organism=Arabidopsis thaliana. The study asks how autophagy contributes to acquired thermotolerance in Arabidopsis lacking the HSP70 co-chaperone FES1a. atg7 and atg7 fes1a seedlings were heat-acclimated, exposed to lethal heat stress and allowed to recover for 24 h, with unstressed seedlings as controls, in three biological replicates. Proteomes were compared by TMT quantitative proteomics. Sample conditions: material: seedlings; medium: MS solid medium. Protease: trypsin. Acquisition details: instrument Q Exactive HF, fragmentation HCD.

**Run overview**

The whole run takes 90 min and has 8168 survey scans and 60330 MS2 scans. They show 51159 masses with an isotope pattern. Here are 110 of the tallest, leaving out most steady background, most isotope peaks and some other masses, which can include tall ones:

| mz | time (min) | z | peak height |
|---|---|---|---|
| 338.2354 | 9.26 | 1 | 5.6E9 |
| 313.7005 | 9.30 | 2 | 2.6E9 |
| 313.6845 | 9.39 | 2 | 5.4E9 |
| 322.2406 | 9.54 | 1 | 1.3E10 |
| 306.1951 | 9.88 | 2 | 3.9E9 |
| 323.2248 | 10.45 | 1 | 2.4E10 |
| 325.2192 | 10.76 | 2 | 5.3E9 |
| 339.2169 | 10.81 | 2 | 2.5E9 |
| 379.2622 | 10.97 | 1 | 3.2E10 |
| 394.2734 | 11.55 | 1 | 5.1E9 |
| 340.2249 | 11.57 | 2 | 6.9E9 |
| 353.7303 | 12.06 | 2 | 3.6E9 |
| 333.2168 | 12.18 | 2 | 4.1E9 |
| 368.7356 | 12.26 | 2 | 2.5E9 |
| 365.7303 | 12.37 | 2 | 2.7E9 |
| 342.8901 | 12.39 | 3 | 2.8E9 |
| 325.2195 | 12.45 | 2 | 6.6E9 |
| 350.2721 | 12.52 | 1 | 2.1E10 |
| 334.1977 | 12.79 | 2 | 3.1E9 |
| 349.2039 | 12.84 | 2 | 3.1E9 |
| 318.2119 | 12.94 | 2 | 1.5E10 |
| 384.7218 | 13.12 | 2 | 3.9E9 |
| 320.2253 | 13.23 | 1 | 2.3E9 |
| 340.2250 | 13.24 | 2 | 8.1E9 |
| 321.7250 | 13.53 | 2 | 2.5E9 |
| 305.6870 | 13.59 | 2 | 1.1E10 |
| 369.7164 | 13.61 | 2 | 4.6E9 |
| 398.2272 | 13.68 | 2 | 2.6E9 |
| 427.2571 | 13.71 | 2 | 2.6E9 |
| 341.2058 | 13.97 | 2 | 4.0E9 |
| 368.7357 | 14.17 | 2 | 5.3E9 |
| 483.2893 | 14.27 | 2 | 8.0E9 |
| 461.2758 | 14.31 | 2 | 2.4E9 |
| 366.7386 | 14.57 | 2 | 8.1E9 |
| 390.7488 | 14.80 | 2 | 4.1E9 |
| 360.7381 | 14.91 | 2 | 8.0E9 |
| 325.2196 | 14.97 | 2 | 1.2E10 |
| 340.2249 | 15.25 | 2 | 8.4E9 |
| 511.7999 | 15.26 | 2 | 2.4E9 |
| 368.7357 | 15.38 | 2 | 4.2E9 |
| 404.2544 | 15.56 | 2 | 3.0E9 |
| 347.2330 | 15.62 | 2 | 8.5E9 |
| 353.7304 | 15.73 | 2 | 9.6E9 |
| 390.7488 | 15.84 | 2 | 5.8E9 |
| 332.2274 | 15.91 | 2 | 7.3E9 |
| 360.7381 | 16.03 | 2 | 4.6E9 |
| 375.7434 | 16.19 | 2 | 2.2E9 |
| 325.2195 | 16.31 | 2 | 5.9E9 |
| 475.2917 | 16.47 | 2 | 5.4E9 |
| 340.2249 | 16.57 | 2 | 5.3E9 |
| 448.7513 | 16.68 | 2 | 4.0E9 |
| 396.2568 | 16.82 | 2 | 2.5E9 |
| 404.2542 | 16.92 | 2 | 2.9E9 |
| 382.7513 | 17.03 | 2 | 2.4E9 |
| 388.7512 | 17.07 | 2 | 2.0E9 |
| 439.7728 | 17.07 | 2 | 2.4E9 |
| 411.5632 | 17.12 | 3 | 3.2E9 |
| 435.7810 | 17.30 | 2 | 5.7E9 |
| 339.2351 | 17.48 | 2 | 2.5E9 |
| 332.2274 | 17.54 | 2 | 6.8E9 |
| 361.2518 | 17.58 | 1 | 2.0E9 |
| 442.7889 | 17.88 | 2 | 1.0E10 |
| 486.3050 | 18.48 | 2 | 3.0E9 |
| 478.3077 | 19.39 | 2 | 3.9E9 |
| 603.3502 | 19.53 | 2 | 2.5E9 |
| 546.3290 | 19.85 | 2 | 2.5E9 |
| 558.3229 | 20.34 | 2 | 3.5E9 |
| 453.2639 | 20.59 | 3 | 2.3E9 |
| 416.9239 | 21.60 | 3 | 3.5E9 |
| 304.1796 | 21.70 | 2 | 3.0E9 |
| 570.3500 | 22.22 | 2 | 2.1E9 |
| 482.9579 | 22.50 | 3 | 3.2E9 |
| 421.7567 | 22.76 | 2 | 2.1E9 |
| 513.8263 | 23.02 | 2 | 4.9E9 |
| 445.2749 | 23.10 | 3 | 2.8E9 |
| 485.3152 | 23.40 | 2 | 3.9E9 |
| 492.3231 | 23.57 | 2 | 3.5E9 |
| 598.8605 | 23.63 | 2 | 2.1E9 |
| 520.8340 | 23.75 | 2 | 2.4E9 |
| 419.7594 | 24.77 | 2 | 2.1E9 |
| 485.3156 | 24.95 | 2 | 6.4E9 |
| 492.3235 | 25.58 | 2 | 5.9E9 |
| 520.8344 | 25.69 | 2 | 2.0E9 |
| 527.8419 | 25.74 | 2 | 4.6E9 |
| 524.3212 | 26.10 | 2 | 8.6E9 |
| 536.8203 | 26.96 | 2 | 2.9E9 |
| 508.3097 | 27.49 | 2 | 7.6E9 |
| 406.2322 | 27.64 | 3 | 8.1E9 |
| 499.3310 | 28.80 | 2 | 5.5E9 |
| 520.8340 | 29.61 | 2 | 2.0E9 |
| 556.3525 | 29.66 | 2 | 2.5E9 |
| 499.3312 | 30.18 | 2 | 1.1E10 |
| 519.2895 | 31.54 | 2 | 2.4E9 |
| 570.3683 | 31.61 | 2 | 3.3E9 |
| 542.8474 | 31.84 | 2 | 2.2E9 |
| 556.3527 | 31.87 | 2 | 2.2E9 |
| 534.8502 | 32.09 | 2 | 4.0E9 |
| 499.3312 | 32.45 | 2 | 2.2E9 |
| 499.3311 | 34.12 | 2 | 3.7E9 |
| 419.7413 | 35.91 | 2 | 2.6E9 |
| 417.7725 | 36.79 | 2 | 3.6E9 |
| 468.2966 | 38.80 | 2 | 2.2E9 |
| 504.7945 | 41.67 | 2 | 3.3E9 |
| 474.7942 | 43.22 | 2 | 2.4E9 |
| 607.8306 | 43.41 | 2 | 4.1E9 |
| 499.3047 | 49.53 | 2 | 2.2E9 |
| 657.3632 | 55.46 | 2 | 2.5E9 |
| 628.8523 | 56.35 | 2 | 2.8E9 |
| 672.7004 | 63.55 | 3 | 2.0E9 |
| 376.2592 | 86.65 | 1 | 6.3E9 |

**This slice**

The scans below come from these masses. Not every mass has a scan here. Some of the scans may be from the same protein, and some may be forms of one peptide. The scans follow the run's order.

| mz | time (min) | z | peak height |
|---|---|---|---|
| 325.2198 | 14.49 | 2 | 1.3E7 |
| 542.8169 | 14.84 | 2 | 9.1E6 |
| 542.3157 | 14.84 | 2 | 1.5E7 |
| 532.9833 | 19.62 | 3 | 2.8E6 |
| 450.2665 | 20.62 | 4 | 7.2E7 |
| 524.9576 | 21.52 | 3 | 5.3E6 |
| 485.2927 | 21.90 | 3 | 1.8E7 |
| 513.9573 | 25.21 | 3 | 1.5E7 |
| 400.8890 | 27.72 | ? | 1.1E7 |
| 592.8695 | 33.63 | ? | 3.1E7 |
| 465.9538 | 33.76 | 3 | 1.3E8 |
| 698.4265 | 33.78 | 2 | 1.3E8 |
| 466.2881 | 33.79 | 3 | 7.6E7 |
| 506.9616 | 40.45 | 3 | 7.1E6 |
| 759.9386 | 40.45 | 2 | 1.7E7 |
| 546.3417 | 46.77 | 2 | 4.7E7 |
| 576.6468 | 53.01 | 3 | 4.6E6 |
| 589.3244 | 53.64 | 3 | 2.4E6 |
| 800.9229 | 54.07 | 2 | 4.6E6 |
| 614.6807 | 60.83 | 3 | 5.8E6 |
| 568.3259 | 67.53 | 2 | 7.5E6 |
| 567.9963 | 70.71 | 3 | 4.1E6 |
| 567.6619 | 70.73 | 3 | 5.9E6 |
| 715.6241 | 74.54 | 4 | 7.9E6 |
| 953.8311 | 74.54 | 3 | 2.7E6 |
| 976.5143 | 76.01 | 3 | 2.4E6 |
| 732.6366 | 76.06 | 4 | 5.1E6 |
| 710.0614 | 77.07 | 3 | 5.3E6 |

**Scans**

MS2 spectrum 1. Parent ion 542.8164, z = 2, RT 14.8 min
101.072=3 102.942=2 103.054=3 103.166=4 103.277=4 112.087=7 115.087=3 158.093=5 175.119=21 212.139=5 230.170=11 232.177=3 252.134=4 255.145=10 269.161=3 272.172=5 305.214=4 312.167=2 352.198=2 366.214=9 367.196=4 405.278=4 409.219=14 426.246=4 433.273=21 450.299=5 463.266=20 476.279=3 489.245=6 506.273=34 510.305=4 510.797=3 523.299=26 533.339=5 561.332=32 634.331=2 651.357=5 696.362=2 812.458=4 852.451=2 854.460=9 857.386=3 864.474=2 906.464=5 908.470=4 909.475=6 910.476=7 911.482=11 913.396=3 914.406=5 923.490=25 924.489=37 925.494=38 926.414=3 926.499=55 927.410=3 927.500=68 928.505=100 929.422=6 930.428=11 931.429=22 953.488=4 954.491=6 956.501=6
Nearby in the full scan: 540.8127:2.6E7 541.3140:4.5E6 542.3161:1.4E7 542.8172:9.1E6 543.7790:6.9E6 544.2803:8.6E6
Interpreted peaks:
101.072,immonium Q
112.087,immonium R-NH3
158.093,y1-NH3
175.119,y1
252.134,internal PPG
255.145,y2-NH3
272.172,y2
305.214,intact tag
312.167,y3-NH3
405.278,a1
409.219,y4-NH3
426.246,y4
433.273,b1
506.273,y5-NH3
523.299,y5
533.339,a2
561.332,b2
634.331,y6-NH3
651.357,y6
812.458,b5
Leading candidate: [TMTpro]-QQPPGPR selected as M+1 - firm, 98%

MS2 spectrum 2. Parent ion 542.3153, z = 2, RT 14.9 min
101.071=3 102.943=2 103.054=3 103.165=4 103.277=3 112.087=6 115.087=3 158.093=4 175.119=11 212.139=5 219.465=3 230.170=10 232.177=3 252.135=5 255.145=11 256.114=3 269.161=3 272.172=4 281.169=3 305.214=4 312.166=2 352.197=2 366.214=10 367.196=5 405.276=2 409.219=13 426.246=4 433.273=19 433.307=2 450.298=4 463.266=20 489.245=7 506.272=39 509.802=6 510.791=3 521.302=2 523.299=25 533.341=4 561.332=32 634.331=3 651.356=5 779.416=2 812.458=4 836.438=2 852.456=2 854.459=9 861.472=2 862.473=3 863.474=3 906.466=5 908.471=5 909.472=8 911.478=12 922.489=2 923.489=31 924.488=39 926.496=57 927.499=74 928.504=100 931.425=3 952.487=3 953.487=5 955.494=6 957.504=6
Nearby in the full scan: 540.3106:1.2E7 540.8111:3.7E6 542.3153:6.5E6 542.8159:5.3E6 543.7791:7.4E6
Interpreted peaks:
101.071,immonium Q
112.087,immonium R-NH3
158.093,y1-NH3
175.119,y1
252.135,internal PPG
255.145,y2-NH3
272.172,y2
305.214,intact tag
312.166,y3-NH3
405.276,a1
409.219,y4-NH3
426.246,y4
433.273,b1
506.272,y5-NH3
523.299,y5
533.341,a2
561.332,b2
634.331,y6-NH3
651.356,y6
812.458,b5
Leading candidate: [TMTpro]-QQPPGPR - firm, 99%

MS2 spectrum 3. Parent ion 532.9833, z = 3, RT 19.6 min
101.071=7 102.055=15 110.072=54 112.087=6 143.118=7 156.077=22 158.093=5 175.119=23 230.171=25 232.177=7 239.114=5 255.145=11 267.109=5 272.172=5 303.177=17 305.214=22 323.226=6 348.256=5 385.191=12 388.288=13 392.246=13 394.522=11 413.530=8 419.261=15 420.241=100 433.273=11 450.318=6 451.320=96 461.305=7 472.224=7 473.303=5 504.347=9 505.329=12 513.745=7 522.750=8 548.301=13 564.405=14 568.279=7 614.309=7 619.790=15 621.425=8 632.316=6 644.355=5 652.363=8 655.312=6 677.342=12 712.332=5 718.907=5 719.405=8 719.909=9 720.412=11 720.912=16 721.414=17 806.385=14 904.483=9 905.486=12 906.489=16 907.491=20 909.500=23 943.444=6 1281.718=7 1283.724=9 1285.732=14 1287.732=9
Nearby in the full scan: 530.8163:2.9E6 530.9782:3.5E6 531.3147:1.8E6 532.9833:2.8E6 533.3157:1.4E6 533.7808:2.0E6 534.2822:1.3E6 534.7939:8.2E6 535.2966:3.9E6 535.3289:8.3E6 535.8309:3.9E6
Interpreted peaks:
101.071,immonium Q
102.055,immonium E
112.087,immonium R-NH3
305.214,intact tag
433.273,b1
451.320,y1
564.405,y2
904.483,b4
Leading candidate: [TMTpro]-QWREELK[TMTpro] - speculative, 30%; or [TMTpro]-AK[TMTpro]VEQEQR selected as M+1 - speculative, 25%
Different peptides fit this precursor.

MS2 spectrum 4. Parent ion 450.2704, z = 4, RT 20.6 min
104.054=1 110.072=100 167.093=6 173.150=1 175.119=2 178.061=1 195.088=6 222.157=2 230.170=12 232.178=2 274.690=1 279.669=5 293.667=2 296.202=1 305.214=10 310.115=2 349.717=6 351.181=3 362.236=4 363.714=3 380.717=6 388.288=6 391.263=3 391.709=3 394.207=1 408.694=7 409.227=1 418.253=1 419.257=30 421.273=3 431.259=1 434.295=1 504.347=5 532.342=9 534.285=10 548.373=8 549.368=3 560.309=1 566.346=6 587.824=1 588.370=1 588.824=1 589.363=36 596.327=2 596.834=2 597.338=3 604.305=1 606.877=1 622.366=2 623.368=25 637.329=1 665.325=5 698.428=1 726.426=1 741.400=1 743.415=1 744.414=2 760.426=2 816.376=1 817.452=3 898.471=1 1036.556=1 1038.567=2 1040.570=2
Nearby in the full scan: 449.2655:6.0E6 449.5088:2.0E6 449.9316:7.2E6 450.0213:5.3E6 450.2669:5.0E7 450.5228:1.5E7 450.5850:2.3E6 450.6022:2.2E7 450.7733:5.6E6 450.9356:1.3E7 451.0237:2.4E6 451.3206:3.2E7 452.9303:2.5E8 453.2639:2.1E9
Interpreted peaks:
110.072,immonium H
293.667,b3²⁺
305.214,intact tag
351.181,b4²⁺
362.236,b1
408.694,b5²⁺
421.273,a2
431.259,b2-H2O
434.295,y1-NH3
549.368,y4²⁺
606.877,y5²⁺
816.376,b5
Leading candidate: [TMTpro]-GSHDDVK[TMTpro]K[TMTpro] - tentative, 40%

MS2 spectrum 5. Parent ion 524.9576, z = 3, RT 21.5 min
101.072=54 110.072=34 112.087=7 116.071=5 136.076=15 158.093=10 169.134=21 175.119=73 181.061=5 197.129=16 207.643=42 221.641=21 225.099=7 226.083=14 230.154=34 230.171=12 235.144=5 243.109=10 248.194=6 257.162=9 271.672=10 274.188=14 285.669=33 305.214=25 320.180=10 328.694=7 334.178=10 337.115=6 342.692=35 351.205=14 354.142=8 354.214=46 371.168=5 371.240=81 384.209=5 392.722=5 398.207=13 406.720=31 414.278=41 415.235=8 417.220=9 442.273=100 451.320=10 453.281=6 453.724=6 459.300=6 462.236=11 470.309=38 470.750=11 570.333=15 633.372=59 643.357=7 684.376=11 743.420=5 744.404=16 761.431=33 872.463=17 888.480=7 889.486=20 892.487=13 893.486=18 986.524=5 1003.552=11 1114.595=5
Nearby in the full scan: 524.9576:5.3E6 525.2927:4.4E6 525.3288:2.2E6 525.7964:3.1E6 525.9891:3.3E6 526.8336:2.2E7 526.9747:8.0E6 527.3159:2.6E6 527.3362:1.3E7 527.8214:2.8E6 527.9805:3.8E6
Interpreted peaks:
101.072,immonium Q
110.072,immonium H
112.087,immonium R-NH3
136.076,immonium Y
158.093,y1-NH3
169.134,internal VP-CO
175.119,y1
197.129,internal VP
221.641,b1²⁺
243.109,internal QN
257.162,y2-NH3
274.188,y2
285.669,b2²⁺
305.214,intact tag
334.178,b3-NH3²⁺
342.692,b3²⁺
354.214,y3-NH3
371.168,internal QNQ
371.240,y3
398.207,b4-NH3²⁺
406.720,b4²⁺
414.278,a1
442.273,b1
453.281,y4-NH3
462.236,b5-NH3²⁺
470.309,y4
470.750,b5²⁺
570.333,b2
633.372,y5
684.376,b3
744.404,y6-NH3
761.431,y6
872.463,y7-NH3
889.486,y7
Leading candidate: [TMTpro]-HQNQQYVPVR - firm, 99%

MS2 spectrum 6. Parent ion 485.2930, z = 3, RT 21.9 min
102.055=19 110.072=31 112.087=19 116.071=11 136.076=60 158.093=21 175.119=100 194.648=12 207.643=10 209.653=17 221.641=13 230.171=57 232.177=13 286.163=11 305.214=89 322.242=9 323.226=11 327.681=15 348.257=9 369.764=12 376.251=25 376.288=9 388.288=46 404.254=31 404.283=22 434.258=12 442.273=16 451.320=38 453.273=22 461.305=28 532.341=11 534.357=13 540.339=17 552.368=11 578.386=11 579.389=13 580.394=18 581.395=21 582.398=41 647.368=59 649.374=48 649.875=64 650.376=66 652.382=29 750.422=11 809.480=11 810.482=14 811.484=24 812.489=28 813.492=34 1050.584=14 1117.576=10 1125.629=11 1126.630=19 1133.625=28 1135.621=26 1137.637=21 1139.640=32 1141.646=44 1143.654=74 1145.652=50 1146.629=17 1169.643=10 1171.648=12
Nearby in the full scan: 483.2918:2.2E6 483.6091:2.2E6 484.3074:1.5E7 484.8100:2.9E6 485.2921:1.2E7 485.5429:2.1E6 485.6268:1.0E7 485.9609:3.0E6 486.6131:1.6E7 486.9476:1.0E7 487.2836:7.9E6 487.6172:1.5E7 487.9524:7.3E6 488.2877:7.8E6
Interpreted peaks:
102.055,immonium E
112.087,immonium R-NH3
158.093,y1-NH3
175.119,y1
305.214,intact tag
376.288,a1
404.254,y4²⁺
404.283,b1
461.305,b2
532.341,b3
540.339,b5²⁺
647.368,b4
1050.584,y7
Leading candidate: [TMTpro]-VGADK[TMTpro]AER - firm, 99%

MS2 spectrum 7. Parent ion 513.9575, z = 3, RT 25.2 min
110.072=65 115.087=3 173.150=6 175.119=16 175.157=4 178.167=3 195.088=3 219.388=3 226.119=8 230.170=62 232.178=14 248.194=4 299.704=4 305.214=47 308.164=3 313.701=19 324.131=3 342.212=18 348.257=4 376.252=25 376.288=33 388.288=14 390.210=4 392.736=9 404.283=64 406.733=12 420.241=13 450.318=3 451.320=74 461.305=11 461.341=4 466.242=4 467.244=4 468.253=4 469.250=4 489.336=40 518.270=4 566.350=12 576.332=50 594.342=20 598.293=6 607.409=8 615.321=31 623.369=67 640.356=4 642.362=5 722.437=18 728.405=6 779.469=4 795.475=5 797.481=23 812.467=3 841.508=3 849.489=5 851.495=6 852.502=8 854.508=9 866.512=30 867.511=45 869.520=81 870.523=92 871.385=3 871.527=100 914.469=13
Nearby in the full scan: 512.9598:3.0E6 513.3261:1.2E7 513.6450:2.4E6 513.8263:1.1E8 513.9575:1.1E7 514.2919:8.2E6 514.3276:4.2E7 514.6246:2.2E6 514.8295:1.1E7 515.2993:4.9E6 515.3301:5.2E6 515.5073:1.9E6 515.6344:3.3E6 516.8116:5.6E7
Interpreted peaks:
110.072,immonium H
175.119,y1
305.214,intact tag
308.164,y5²⁺
313.701,b3²⁺
324.131,internal HGE
342.212,b4²⁺
348.257,a1
376.252,b1
390.210,y3
406.733,b5²⁺
461.341,a2
489.336,b2
518.270,y4
598.293,y5-NH3
615.321,y5
728.405,y6
914.469,y8
Leading candidate: [TMTpro]-ALHGEIPQSQR - firm, 99%

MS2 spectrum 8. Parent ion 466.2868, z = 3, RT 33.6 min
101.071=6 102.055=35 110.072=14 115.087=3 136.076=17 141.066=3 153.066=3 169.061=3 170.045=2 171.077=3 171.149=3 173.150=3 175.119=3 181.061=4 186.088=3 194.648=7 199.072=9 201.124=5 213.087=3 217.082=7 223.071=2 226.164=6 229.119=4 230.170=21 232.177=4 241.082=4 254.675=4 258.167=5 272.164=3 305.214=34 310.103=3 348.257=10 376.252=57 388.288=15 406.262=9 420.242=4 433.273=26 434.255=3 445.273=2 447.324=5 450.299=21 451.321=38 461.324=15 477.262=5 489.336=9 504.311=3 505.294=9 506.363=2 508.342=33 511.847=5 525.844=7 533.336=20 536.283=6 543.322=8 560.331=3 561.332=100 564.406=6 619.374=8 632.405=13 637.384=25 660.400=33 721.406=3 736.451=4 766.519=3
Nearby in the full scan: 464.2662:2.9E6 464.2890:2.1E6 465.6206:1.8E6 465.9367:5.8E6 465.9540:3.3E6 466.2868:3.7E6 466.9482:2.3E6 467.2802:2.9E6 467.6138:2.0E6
Interpreted peaks:
101.071,immonium Q
102.055,immonium E
186.088,internal GQ
201.124,internal VE-CO
226.164,y1²⁺
229.119,internal VE
254.675,y2²⁺
305.214,intact tag
348.257,a1
376.252,b1
433.273,b2
451.321,y1
508.342,y2
533.336,a3
543.322,b3-H2O
561.332,b3
619.374,y3-H2O
632.405,a4
637.384,y3
660.400,b4
736.451,y4
Leading candidate: [TMTpro]-AGQVVEGK[TMTpro] selected as M+1 - firm, 99%

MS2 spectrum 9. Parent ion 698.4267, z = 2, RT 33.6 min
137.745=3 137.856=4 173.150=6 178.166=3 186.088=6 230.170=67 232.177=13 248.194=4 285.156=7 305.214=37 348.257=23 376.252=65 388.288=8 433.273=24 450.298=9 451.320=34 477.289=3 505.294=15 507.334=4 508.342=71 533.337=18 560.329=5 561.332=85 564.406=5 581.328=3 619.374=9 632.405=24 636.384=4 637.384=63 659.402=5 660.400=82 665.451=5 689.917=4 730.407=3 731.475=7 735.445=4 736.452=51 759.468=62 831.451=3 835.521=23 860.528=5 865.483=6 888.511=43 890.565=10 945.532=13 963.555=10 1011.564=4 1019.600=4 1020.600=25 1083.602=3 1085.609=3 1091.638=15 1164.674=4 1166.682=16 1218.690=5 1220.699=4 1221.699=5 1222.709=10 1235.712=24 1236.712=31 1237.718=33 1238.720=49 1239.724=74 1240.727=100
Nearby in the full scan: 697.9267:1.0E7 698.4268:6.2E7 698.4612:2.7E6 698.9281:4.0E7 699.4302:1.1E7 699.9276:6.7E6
Interpreted peaks:
186.088,internal GQ
285.156,internal GQV
305.214,intact tag
348.257,a1
376.252,b1
433.273,b2
451.320,y1
508.342,y2
533.337,a3
561.332,b3
619.374,y3-H2O
632.405,a4
637.384,y3
660.400,b4
689.917,prec-NH3²⁺
731.475,a5
736.452,y4
759.468,b5
835.521,y5
888.511,b6
945.532,b7
1020.600,y7
Leading candidate: [TMTpro]-AGQVVEGK[TMTpro] - firm, 99%

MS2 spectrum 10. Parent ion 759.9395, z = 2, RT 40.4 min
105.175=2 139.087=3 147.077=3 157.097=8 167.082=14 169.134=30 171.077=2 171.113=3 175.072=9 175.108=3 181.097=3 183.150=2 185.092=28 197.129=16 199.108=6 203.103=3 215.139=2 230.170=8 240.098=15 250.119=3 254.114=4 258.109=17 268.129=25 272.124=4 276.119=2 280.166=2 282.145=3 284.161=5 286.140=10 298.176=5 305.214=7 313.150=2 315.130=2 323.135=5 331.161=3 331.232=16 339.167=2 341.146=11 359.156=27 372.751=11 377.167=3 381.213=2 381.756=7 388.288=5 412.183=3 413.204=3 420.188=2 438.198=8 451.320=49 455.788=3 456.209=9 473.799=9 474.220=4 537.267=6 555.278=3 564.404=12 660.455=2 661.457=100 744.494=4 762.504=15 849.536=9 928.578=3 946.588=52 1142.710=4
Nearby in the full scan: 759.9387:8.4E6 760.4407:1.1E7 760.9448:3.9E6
Interpreted peaks:
147.077,a2
157.097,internal PS-CO
167.082,internal PS-H2O
169.134,internal PV-CO
171.113,internal TP-CO
175.072,b2
175.108,internal TT-CO
181.097,internal TP-H2O
185.092,internal PS
197.129,internal PV
199.108,internal TP
203.103,internal TT
258.109,b3-H2O
268.129,internal PST-H2O
276.119,b3
280.166,internal TPV-H2O
284.161,internal VPS
286.140,internal PST
298.176,internal TPV
305.214,intact tag
359.156,b4-H2O
377.167,b4
381.213,internal PVPS
451.320,y1
456.209,b5-H2O
473.799,y6²⁺
474.220,b5
555.278,b6-H2O
564.404,y2
661.457,y3
744.494,y4-H2O
762.504,y4
849.536,y5
928.578,y6-H2O
946.588,y6
1142.710,y8
Leading candidate: SSTTPVPSTPLK[TMTpro] - firm, 99%

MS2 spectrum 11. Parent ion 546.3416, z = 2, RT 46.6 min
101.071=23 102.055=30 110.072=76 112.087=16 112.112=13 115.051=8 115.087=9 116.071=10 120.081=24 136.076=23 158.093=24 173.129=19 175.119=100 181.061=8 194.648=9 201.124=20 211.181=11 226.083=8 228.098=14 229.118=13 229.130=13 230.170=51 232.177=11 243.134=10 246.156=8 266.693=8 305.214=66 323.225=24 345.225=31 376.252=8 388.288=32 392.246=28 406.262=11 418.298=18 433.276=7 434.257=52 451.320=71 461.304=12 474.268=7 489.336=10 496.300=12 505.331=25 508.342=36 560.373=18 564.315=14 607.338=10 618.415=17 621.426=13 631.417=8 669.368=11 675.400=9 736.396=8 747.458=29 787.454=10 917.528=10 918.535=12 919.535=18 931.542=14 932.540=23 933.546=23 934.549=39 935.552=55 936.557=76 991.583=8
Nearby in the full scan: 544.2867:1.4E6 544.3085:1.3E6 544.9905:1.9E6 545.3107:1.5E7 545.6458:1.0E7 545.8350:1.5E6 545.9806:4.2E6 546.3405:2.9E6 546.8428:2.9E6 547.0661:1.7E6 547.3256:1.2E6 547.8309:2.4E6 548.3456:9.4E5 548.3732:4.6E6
Interpreted peaks:
102.055,immonium E
112.087,immonium R-NH3
158.093,y1-NH3
175.119,y1
229.130,y2-NH3
246.156,y2
305.214,intact tag
345.225,y3
392.246,b1
474.268,y4
505.331,b2
618.415,b3
747.458,b4
Leading candidate: [TMTpro]-SIIEVAR - good, 90%; or [TMTpro]-SLLEVAR - speculative, 5%
The I/L forms fit the peaks equally well.

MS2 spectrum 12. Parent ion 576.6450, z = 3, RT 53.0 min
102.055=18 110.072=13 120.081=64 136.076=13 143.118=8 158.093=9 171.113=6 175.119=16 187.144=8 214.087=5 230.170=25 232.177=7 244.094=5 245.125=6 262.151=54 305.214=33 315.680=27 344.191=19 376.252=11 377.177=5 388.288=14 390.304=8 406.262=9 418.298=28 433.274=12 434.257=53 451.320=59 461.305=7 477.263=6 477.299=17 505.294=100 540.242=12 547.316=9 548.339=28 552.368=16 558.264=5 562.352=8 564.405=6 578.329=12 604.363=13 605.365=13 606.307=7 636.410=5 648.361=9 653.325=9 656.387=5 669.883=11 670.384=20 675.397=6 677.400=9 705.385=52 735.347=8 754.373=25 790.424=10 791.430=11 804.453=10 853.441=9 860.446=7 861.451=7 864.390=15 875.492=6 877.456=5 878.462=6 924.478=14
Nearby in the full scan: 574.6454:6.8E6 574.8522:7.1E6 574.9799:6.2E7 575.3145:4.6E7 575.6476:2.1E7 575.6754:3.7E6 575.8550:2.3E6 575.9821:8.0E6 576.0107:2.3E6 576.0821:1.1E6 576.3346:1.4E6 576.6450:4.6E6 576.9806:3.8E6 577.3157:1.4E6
Interpreted peaks:
136.076,immonium Y
158.093,y1-NH3
175.119,y1
245.125,y2-NH3
262.151,y2
305.214,intact tag
376.252,b1
377.177,y3
433.274,b2
540.242,y4
547.316,b3
648.361,b4
653.325,y5
705.385,b5
754.373,y6
804.453,b6
853.441,y7
875.492,b7
924.478,y8
Leading candidate: [TMTpro]-AGNTGVAVTLYDSR - firm, 99%

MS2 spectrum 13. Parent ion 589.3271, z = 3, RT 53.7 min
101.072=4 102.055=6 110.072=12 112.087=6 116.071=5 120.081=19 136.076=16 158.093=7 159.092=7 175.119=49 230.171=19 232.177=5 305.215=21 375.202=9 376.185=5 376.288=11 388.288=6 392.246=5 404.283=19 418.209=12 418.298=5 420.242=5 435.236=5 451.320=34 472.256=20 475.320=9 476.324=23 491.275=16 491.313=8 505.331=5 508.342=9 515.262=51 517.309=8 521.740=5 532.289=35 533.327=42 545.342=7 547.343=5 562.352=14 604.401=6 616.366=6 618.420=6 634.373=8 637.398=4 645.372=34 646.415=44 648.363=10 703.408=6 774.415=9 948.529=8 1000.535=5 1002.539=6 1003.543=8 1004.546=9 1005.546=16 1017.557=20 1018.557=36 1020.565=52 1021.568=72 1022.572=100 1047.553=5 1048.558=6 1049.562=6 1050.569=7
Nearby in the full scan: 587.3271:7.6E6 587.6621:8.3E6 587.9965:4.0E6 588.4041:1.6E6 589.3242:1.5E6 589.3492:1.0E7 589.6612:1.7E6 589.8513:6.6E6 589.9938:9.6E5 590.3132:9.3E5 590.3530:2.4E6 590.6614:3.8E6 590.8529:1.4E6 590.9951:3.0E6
Interpreted peaks:
112.087,immonium R-NH3
158.093,y1-NH3
175.119,y1
305.215,intact tag
392.246,b1
491.313,b2
515.262,y11-H2O²⁺
517.309,y5
604.401,b3
616.366,y6
703.408,y7
948.529,b7
1047.553,y11
1048.558,y11 iso1
1049.562,y11 iso2
1050.569,y11 iso3
Leading candidate: [TMTpro]-SVLN[Deamidated]GATDSVSVVGR - good, 95%

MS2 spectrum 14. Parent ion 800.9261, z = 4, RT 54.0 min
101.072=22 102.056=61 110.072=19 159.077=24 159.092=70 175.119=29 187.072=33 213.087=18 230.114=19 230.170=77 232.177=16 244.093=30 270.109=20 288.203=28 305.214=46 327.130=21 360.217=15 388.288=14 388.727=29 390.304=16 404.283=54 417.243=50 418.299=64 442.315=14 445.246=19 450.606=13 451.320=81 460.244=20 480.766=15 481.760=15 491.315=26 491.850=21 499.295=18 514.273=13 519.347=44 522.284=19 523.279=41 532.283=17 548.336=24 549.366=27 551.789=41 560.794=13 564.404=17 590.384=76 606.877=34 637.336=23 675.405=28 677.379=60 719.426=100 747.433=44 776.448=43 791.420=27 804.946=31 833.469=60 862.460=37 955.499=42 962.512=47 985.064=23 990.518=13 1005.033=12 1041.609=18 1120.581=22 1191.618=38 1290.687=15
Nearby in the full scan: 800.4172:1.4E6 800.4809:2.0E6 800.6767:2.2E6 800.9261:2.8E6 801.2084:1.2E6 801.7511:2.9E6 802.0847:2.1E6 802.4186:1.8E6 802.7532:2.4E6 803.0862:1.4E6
Interpreted peaks:
102.056,immonium E
110.072,immonium H
159.077,internal TG
159.092,immonium W
187.072,internal EG
230.114,internal TGA
244.093,internal EGG
305.214,intact tag
390.304,a1
418.299,b1
442.315,y2²⁺
450.606,y6³⁺
451.320,y1
491.850,y3²⁺
519.347,b2
549.366,y4²⁺
590.384,b3
606.877,y5²⁺
637.336,y11³⁺
675.405,y6²⁺
719.426,b4
747.433,y8²⁺
776.448,b5
804.946,y9²⁺
833.469,b6
862.460,y10²⁺
955.499,y11²⁺
962.512,b7
1005.033,y12²⁺
1120.581,b9
1191.618,b10
1290.687,b11
Leading candidate: [TMTpro]-LTAEGGETGAVWDDGSHDDVK[TMTpro]K[TMTpro] selected as M+1 - firm, 99%

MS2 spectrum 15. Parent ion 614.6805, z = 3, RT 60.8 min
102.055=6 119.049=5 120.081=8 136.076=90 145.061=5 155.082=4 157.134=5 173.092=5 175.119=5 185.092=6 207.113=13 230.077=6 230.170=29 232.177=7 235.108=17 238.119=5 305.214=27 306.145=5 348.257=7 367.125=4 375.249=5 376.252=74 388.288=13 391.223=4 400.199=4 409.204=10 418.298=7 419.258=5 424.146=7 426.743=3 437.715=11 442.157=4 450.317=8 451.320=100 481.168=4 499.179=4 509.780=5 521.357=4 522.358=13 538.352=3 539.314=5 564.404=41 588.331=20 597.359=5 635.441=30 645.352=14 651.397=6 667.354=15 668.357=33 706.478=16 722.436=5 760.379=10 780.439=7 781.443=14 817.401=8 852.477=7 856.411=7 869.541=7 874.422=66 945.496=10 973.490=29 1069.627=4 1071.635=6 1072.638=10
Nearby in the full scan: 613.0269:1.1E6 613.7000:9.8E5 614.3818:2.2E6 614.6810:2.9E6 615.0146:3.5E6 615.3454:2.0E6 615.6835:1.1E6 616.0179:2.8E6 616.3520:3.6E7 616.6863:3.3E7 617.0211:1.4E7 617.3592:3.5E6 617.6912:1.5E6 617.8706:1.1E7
Interpreted peaks:
136.076,immonium Y
207.113,internal YA-CO
230.077,internal GN[Deamidated]G
235.108,internal YA
305.214,intact tag
306.145,internal YAA
348.257,a1
376.252,b1
442.157,internal PDGN[Deamidated]G
451.320,y1
499.179,internal PDGN[Deamidated]GG
564.404,y2
588.331,b3
635.441,y3
645.352,b4
706.478,y4
760.379,b5
817.401,b6
856.411,b7-H2O
869.541,y5
874.422,b7
945.496,a8
973.490,b8
Leading candidate: [TMTpro]-APDGN[Deamidated]GGVYAALK[TMTpro] - firm, 99%

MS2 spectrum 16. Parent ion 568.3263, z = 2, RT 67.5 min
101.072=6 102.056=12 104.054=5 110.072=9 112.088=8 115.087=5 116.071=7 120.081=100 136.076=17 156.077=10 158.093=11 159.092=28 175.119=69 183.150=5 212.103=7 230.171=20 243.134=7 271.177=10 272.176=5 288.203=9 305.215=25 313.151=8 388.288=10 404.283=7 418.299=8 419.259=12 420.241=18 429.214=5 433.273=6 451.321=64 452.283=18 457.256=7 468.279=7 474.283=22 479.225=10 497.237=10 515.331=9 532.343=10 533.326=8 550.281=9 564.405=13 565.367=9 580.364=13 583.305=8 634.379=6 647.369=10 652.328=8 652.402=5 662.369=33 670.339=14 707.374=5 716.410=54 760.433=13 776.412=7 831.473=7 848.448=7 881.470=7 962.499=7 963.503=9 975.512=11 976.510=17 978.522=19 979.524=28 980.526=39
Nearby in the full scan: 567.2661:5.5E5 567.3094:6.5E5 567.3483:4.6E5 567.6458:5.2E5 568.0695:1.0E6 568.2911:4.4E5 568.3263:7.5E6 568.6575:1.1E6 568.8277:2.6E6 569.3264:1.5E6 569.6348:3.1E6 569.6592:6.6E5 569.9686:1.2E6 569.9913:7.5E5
Interpreted peaks:
112.088,immonium R-NH3
158.093,y1-NH3
175.119,y1
271.177,y2-NH3
288.203,y2
305.215,intact tag
420.241,b1
533.326,b2
647.369,b3
716.410,y6
848.448,b5
Leading candidate: [TMTpro]-DLNSNLR - fair, 70%

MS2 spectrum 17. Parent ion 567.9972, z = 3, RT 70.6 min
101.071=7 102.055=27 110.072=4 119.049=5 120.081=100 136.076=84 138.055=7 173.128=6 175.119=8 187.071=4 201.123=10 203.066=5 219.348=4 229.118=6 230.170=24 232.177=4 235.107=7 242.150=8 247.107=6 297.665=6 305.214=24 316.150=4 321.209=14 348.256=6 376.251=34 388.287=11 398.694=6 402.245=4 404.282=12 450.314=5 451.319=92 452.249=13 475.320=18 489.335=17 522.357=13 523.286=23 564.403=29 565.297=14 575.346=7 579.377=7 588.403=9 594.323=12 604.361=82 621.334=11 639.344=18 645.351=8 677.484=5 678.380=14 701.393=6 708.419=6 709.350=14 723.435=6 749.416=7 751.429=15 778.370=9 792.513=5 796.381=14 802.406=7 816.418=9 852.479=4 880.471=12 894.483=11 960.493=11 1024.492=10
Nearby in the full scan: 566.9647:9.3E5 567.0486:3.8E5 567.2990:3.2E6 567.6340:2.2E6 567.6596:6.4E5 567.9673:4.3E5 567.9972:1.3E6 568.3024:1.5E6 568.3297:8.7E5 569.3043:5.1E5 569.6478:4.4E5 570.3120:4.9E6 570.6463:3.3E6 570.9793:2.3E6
Interpreted peaks:
305.214,intact tag
316.150,internal DSL
451.319,y1
452.249,b1
523.286,b2
564.403,y2
594.323,b3
645.351,b4-CH4SO
677.484,y3
709.350,b4
778.370,b5-H2O
792.513,y4
796.381,b5
960.493,b7-CH4SO
1024.492,b7
Leading candidate: [TMTpro]-M[Oxidation]AADSLDLLK[TMTpro] selected as M+1 - firm, 99%

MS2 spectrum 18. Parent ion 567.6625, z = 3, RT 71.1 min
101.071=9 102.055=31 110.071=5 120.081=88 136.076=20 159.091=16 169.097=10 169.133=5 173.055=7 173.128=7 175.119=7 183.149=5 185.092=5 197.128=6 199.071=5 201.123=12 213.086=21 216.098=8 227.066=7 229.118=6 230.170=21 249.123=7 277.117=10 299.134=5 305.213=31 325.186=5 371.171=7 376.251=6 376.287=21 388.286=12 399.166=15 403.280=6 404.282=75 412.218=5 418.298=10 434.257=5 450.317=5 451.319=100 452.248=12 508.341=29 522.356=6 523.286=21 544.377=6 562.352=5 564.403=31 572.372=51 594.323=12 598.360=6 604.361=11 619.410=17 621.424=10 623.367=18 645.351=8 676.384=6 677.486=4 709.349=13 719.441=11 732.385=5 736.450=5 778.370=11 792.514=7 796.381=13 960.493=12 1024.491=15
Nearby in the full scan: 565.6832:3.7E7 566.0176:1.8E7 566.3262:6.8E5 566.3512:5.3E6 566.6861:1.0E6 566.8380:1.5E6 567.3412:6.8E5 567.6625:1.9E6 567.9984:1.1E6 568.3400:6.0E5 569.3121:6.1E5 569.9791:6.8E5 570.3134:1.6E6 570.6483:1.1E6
Interpreted peaks:
305.213,intact tag
451.319,y1
452.248,b1
523.286,b2
564.403,y2
594.323,b3
645.351,b4-CH4SO
677.486,y3
709.349,b4
732.385,b5-CH4SO
778.370,b5-H2O
792.514,y4
796.381,b5
960.493,b7-CH4SO
1024.491,b7
Leading candidate: [TMTpro]-M[Oxidation]AADSLDLLK[TMTpro] - firm, 99%

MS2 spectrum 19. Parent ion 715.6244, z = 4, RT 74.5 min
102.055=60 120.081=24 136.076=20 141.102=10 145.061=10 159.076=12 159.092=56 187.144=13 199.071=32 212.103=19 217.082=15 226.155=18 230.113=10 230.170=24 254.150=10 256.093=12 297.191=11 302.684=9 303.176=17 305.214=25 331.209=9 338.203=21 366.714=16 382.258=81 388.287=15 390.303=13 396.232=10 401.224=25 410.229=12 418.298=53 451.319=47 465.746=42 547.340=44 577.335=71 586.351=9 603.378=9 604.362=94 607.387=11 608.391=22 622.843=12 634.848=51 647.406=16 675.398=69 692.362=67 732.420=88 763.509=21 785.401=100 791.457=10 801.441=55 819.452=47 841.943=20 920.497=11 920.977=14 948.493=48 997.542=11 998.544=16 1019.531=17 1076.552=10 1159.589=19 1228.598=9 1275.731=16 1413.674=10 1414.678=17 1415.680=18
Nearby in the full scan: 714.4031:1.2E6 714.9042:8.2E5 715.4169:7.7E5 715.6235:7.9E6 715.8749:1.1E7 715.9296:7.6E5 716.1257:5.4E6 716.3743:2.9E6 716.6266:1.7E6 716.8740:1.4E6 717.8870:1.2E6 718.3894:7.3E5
Interpreted peaks:
102.055,immonium E
120.081,immonium F
145.061,internal GS
159.076,internal GT
159.092,immonium W
199.071,internal SE-H2O
212.103,internal AGT-H2O
217.082,internal SE
230.113,internal AGT
305.214,intact tag
382.258,y4²⁺
390.303,a1
418.298,b1
451.319,y1
547.340,b2
577.335,y8²⁺
586.351,b3-H2O
604.362,b3
634.848,y9²⁺
647.406,a4
675.398,b4
692.362,y10²⁺
732.420,b5
763.509,y4
785.401,y11²⁺
791.457,a6
801.441,b6-H2O
819.452,b6
841.943,y12²⁺
920.497,a7
920.977,y14²⁺
948.493,b7
1019.531,b8
1076.552,b9
1159.589,b10-H2O
Leading candidate: [TMTpro]-LEGAGSEAGTLWDDGAFDGVRK[TMTpro] - firm, 99%

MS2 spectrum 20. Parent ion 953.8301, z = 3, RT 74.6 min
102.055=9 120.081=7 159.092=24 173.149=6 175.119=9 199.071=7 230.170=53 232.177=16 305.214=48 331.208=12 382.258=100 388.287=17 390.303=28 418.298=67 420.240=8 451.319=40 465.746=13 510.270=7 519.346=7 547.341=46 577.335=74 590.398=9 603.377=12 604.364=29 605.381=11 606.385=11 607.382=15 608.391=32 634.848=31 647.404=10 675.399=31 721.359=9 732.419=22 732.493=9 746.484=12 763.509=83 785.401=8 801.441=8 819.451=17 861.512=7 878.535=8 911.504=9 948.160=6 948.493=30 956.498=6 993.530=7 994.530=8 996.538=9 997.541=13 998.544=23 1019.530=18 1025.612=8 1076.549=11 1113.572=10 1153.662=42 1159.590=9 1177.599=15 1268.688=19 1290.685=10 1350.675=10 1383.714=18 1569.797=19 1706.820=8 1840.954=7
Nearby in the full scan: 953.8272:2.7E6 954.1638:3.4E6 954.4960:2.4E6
The same neutral mass as scan 19, at another charge and at about the same time. Recurring here: that scan's b8, b9, y1, y4, y4²⁺, y8²⁺, y9²⁺ and y11²⁺.
Interpreted peaks:
102.055,immonium E
120.081,immonium F
159.092,immonium W
305.214,intact tag
382.258,y4²⁺
390.303,a1
418.298,b1
451.319,y1
519.346,a2
547.341,b2
577.335,y8²⁺
590.398,y2-NH3
604.364,b3
634.848,y9²⁺
647.404,a4
675.399,b4
732.419,b5
746.484,y4-NH3
763.509,y4
785.401,y11²⁺
801.441,b6-H2O
819.451,b6
861.512,y5-NH3
878.535,y5
948.160,prec-NH3³⁺
948.493,b7
956.498,y15²⁺
1019.530,b8
1025.612,y6
1076.549,b9
1153.662,y8
1159.590,b10-H2O
1177.599,b10
1268.688,y9
1290.685,b11
1383.714,y10
1569.797,y11
1706.820,b14
1840.954,y14
Leading candidate: [TMTpro]-LEGAGSEAGTLWDDGAFDGVRK[TMTpro] - firm, 99%

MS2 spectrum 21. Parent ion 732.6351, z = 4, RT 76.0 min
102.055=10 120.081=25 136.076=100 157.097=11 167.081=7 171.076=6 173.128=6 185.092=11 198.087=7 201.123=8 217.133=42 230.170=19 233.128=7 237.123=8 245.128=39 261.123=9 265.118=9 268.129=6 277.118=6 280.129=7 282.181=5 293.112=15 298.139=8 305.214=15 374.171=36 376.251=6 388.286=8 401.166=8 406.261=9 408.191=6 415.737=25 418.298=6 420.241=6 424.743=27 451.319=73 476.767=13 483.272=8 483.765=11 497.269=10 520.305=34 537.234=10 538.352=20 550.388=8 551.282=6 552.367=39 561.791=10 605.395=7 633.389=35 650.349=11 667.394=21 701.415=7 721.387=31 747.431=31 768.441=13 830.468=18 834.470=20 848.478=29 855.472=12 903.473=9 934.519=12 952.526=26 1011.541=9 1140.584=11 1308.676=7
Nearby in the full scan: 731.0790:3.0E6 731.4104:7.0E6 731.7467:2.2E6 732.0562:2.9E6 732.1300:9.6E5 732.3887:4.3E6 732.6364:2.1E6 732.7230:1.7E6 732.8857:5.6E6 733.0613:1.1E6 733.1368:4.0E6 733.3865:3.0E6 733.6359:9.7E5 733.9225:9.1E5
Interpreted peaks:
102.055,immonium E
120.081,immonium F
136.076,immonium Y
157.097,internal PS-CO
167.081,internal PS-H2O
173.128,internal SI-CO
185.092,internal PS
201.123,internal SI
217.133,internal PF-CO
233.128,internal YP-CO
237.123,internal TY-CO
245.128,internal PF
261.123,internal YP
265.118,internal TY
277.118,internal FE
293.112,internal YE
305.214,intact tag
374.171,internal PFE
401.166,internal PSTD
406.261,b1
408.191,internal YPF
451.319,y1
476.767,y6²⁺
520.305,b2
537.234,internal YPFE
552.367,y2
605.395,a3
633.389,b3
667.394,y3
747.431,b4
768.441,y4
830.468,b5-H2O
848.478,b5
855.472,y5
934.519,y6-H2O
952.526,y6
1011.541,b6
1140.584,b7
1308.676,b9-H2O
Leading candidate: [TMTpro]-TNLNTYEVSIYPFEPSTDTK[TMTpro] - firm, 99%
Probably mixed in: [TMTpro]-DMVALVSDGVSDYSK[TMTpro] (3+, m/z 732.06): y2 538.352, b2 551.282, b3 650.349, y3 701.415, b4 721.387, b5 834.470, y5 903.473

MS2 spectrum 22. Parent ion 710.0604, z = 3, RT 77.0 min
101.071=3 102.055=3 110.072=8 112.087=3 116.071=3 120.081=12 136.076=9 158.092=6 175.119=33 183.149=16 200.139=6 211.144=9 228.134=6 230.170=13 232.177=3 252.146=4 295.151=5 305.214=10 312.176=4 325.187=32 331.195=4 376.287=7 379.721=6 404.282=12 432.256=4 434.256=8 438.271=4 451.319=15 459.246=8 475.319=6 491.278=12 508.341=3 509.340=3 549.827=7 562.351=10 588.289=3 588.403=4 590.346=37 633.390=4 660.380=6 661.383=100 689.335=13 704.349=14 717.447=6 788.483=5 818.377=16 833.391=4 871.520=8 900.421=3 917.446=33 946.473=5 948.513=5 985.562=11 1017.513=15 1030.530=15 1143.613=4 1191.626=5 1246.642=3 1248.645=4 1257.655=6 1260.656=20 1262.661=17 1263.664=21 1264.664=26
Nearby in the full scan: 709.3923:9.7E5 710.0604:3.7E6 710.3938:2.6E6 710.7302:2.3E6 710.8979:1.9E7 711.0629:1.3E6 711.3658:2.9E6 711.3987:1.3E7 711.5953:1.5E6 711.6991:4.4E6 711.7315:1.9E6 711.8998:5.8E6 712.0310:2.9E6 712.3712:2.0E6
Interpreted peaks:
102.055,immonium E
110.072,immonium H
112.087,immonium R-NH3
120.081,immonium F
158.092,y1-NH3
175.119,y1
183.149,internal PI-CO
200.139,internal IN-CO
211.144,internal PI
228.134,internal IN
295.151,y2-NH3
305.214,intact tag
312.176,y2
325.187,internal PIN
434.256,b1
438.271,internal PINL
459.246,y3
491.278,b2
562.351,a3
588.289,y4
590.346,b3
633.390,a4
661.383,b4
689.335,y5
818.377,y6
871.520,b6
900.421,y7-NH3
917.446,y7
985.562,b7
1030.530,y8
1143.613,y9
1257.655,y10
Leading candidate: [TMTpro]-EGVAPINLIVETEFHR - firm, 99%
Probably mixed in: [TMTpro]-VALEAC[Carbamidomethyl]VQAR (2+, m/z 710.90): b2 475.319, b3 588.403, y6 704.349, b4 717.447, b5 788.483, y7 833.391, y8 946.473, b6 948.513, y9 1017.513

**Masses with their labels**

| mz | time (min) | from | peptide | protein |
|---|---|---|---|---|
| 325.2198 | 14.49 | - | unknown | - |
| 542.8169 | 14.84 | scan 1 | [TMTpro]-QQPPGPR selected as M+1 | LARP6B |
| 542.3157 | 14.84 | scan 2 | [TMTpro]-QQPPGPR | LARP6B |
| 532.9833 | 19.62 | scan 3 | [TMTpro]-QWREELK[TMTpro] (only a guess) | - |
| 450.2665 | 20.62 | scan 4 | [TMTpro]-GSHDDVK[TMTpro]K[TMTpro] (only a guess) | JAL34, if the peptide is right |
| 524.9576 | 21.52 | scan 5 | [TMTpro]-HQNQQYVPVR | LARP6B |
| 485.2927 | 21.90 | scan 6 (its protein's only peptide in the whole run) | [TMTpro]-VGADK[TMTpro]AER | UGT73C5 (rests on one peptide) |
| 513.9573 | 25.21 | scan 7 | [TMTpro]-ALHGEIPQSQR | RH7 |
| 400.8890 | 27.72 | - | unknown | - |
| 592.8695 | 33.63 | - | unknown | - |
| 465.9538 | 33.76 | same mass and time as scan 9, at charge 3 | [TMTpro]-AGQVVEGK[TMTpro] | JAL34 |
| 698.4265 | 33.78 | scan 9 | [TMTpro]-AGQVVEGK[TMTpro] | JAL34 |
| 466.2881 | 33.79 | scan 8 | [TMTpro]-AGQVVEGK[TMTpro] selected as M+1 | JAL34 |
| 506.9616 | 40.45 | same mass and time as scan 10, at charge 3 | SSTTPVPSTPLK[TMTpro] | JAL34 |
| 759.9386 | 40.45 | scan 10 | SSTTPVPSTPLK[TMTpro] | JAL34 |
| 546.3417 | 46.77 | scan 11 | [TMTpro]-SIIEVAR | BCAT5 |
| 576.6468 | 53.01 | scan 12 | [TMTpro]-AGNTGVAVTLYDSR | RH7 |
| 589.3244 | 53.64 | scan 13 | [TMTpro]-SVLN[Deamidated]GATDSVSVVGR | HISN1B |
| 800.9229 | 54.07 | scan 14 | [TMTpro]-LTAEGGETGAVWDDGSHDDVK[TMTpro]K[TMTpro] selected as M+1 | JAL34 |
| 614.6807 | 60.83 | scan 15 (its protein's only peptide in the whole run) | [TMTpro]-APDGN[Deamidated]GGVYAALK[TMTpro] | GLCNAC1PUT1 (rests on one peptide) |
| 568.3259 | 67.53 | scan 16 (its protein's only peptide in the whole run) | [TMTpro]-DLNSNLR (uncertain) | MEE6.21, if the peptide is right (rests on one peptide) |
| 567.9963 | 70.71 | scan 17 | [TMTpro]-M[Oxidation]AADSLDLLK[TMTpro] selected as M+1 | HISN1B |
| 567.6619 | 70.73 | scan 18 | [TMTpro]-M[Oxidation]AADSLDLLK[TMTpro] | HISN1B |
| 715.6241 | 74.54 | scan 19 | [TMTpro]-LEGAGSEAGTLWDDGAFDGVRK[TMTpro] | JAL34 |
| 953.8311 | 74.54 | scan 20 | [TMTpro]-LEGAGSEAGTLWDDGAFDGVRK[TMTpro] | JAL34 |
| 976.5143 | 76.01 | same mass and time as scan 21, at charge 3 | [TMTpro]-TNLNTYEVSIYPFEPSTDTK[TMTpro] | JAL34 |
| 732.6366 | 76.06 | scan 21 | [TMTpro]-TNLNTYEVSIYPFEPSTDTK[TMTpro] | JAL34 |
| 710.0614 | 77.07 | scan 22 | [TMTpro]-EGVAPINLIVETEFHR | BCAT5 |

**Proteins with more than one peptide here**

- Scans 1, 2 and 5: 2 peptides of La-related protein 6B (LARP6B, O80567). These scans cover residues 126-135 and 518-524 of its 545 residues.
- Scans 7 and 12: 2 peptides of DEAD-box ATP-dependent RNA helicase 7 (RH7, Q39189). These scans cover residues 375-385 and 440-453 of its 671 residues.
- Scans 8, 9, 10, 14, 19, 20 and 21: 5 peptides of Jacalin-related lectin 34 (JAL34, O04310). These scans cover residues 346-365, 397-430, 563-584 and 604-611 of its 705 residues. Scan 4 may belong here too.
- Scans 11 and 22: 2 peptides of Branched-chain-amino-acid aminotransferase 5, chloroplastic (BCAT5, Q9FYA6). These scans cover residues 236-251 and 328-334 of its 415 residues.
- Scans 13, 17 and 18: 2 peptides of ATP phosphoribosyltransferase 2, chloroplastic (HISN1B, Q8GSJ1). These scans cover residues 63-77 and 90-99 of its 413 residues.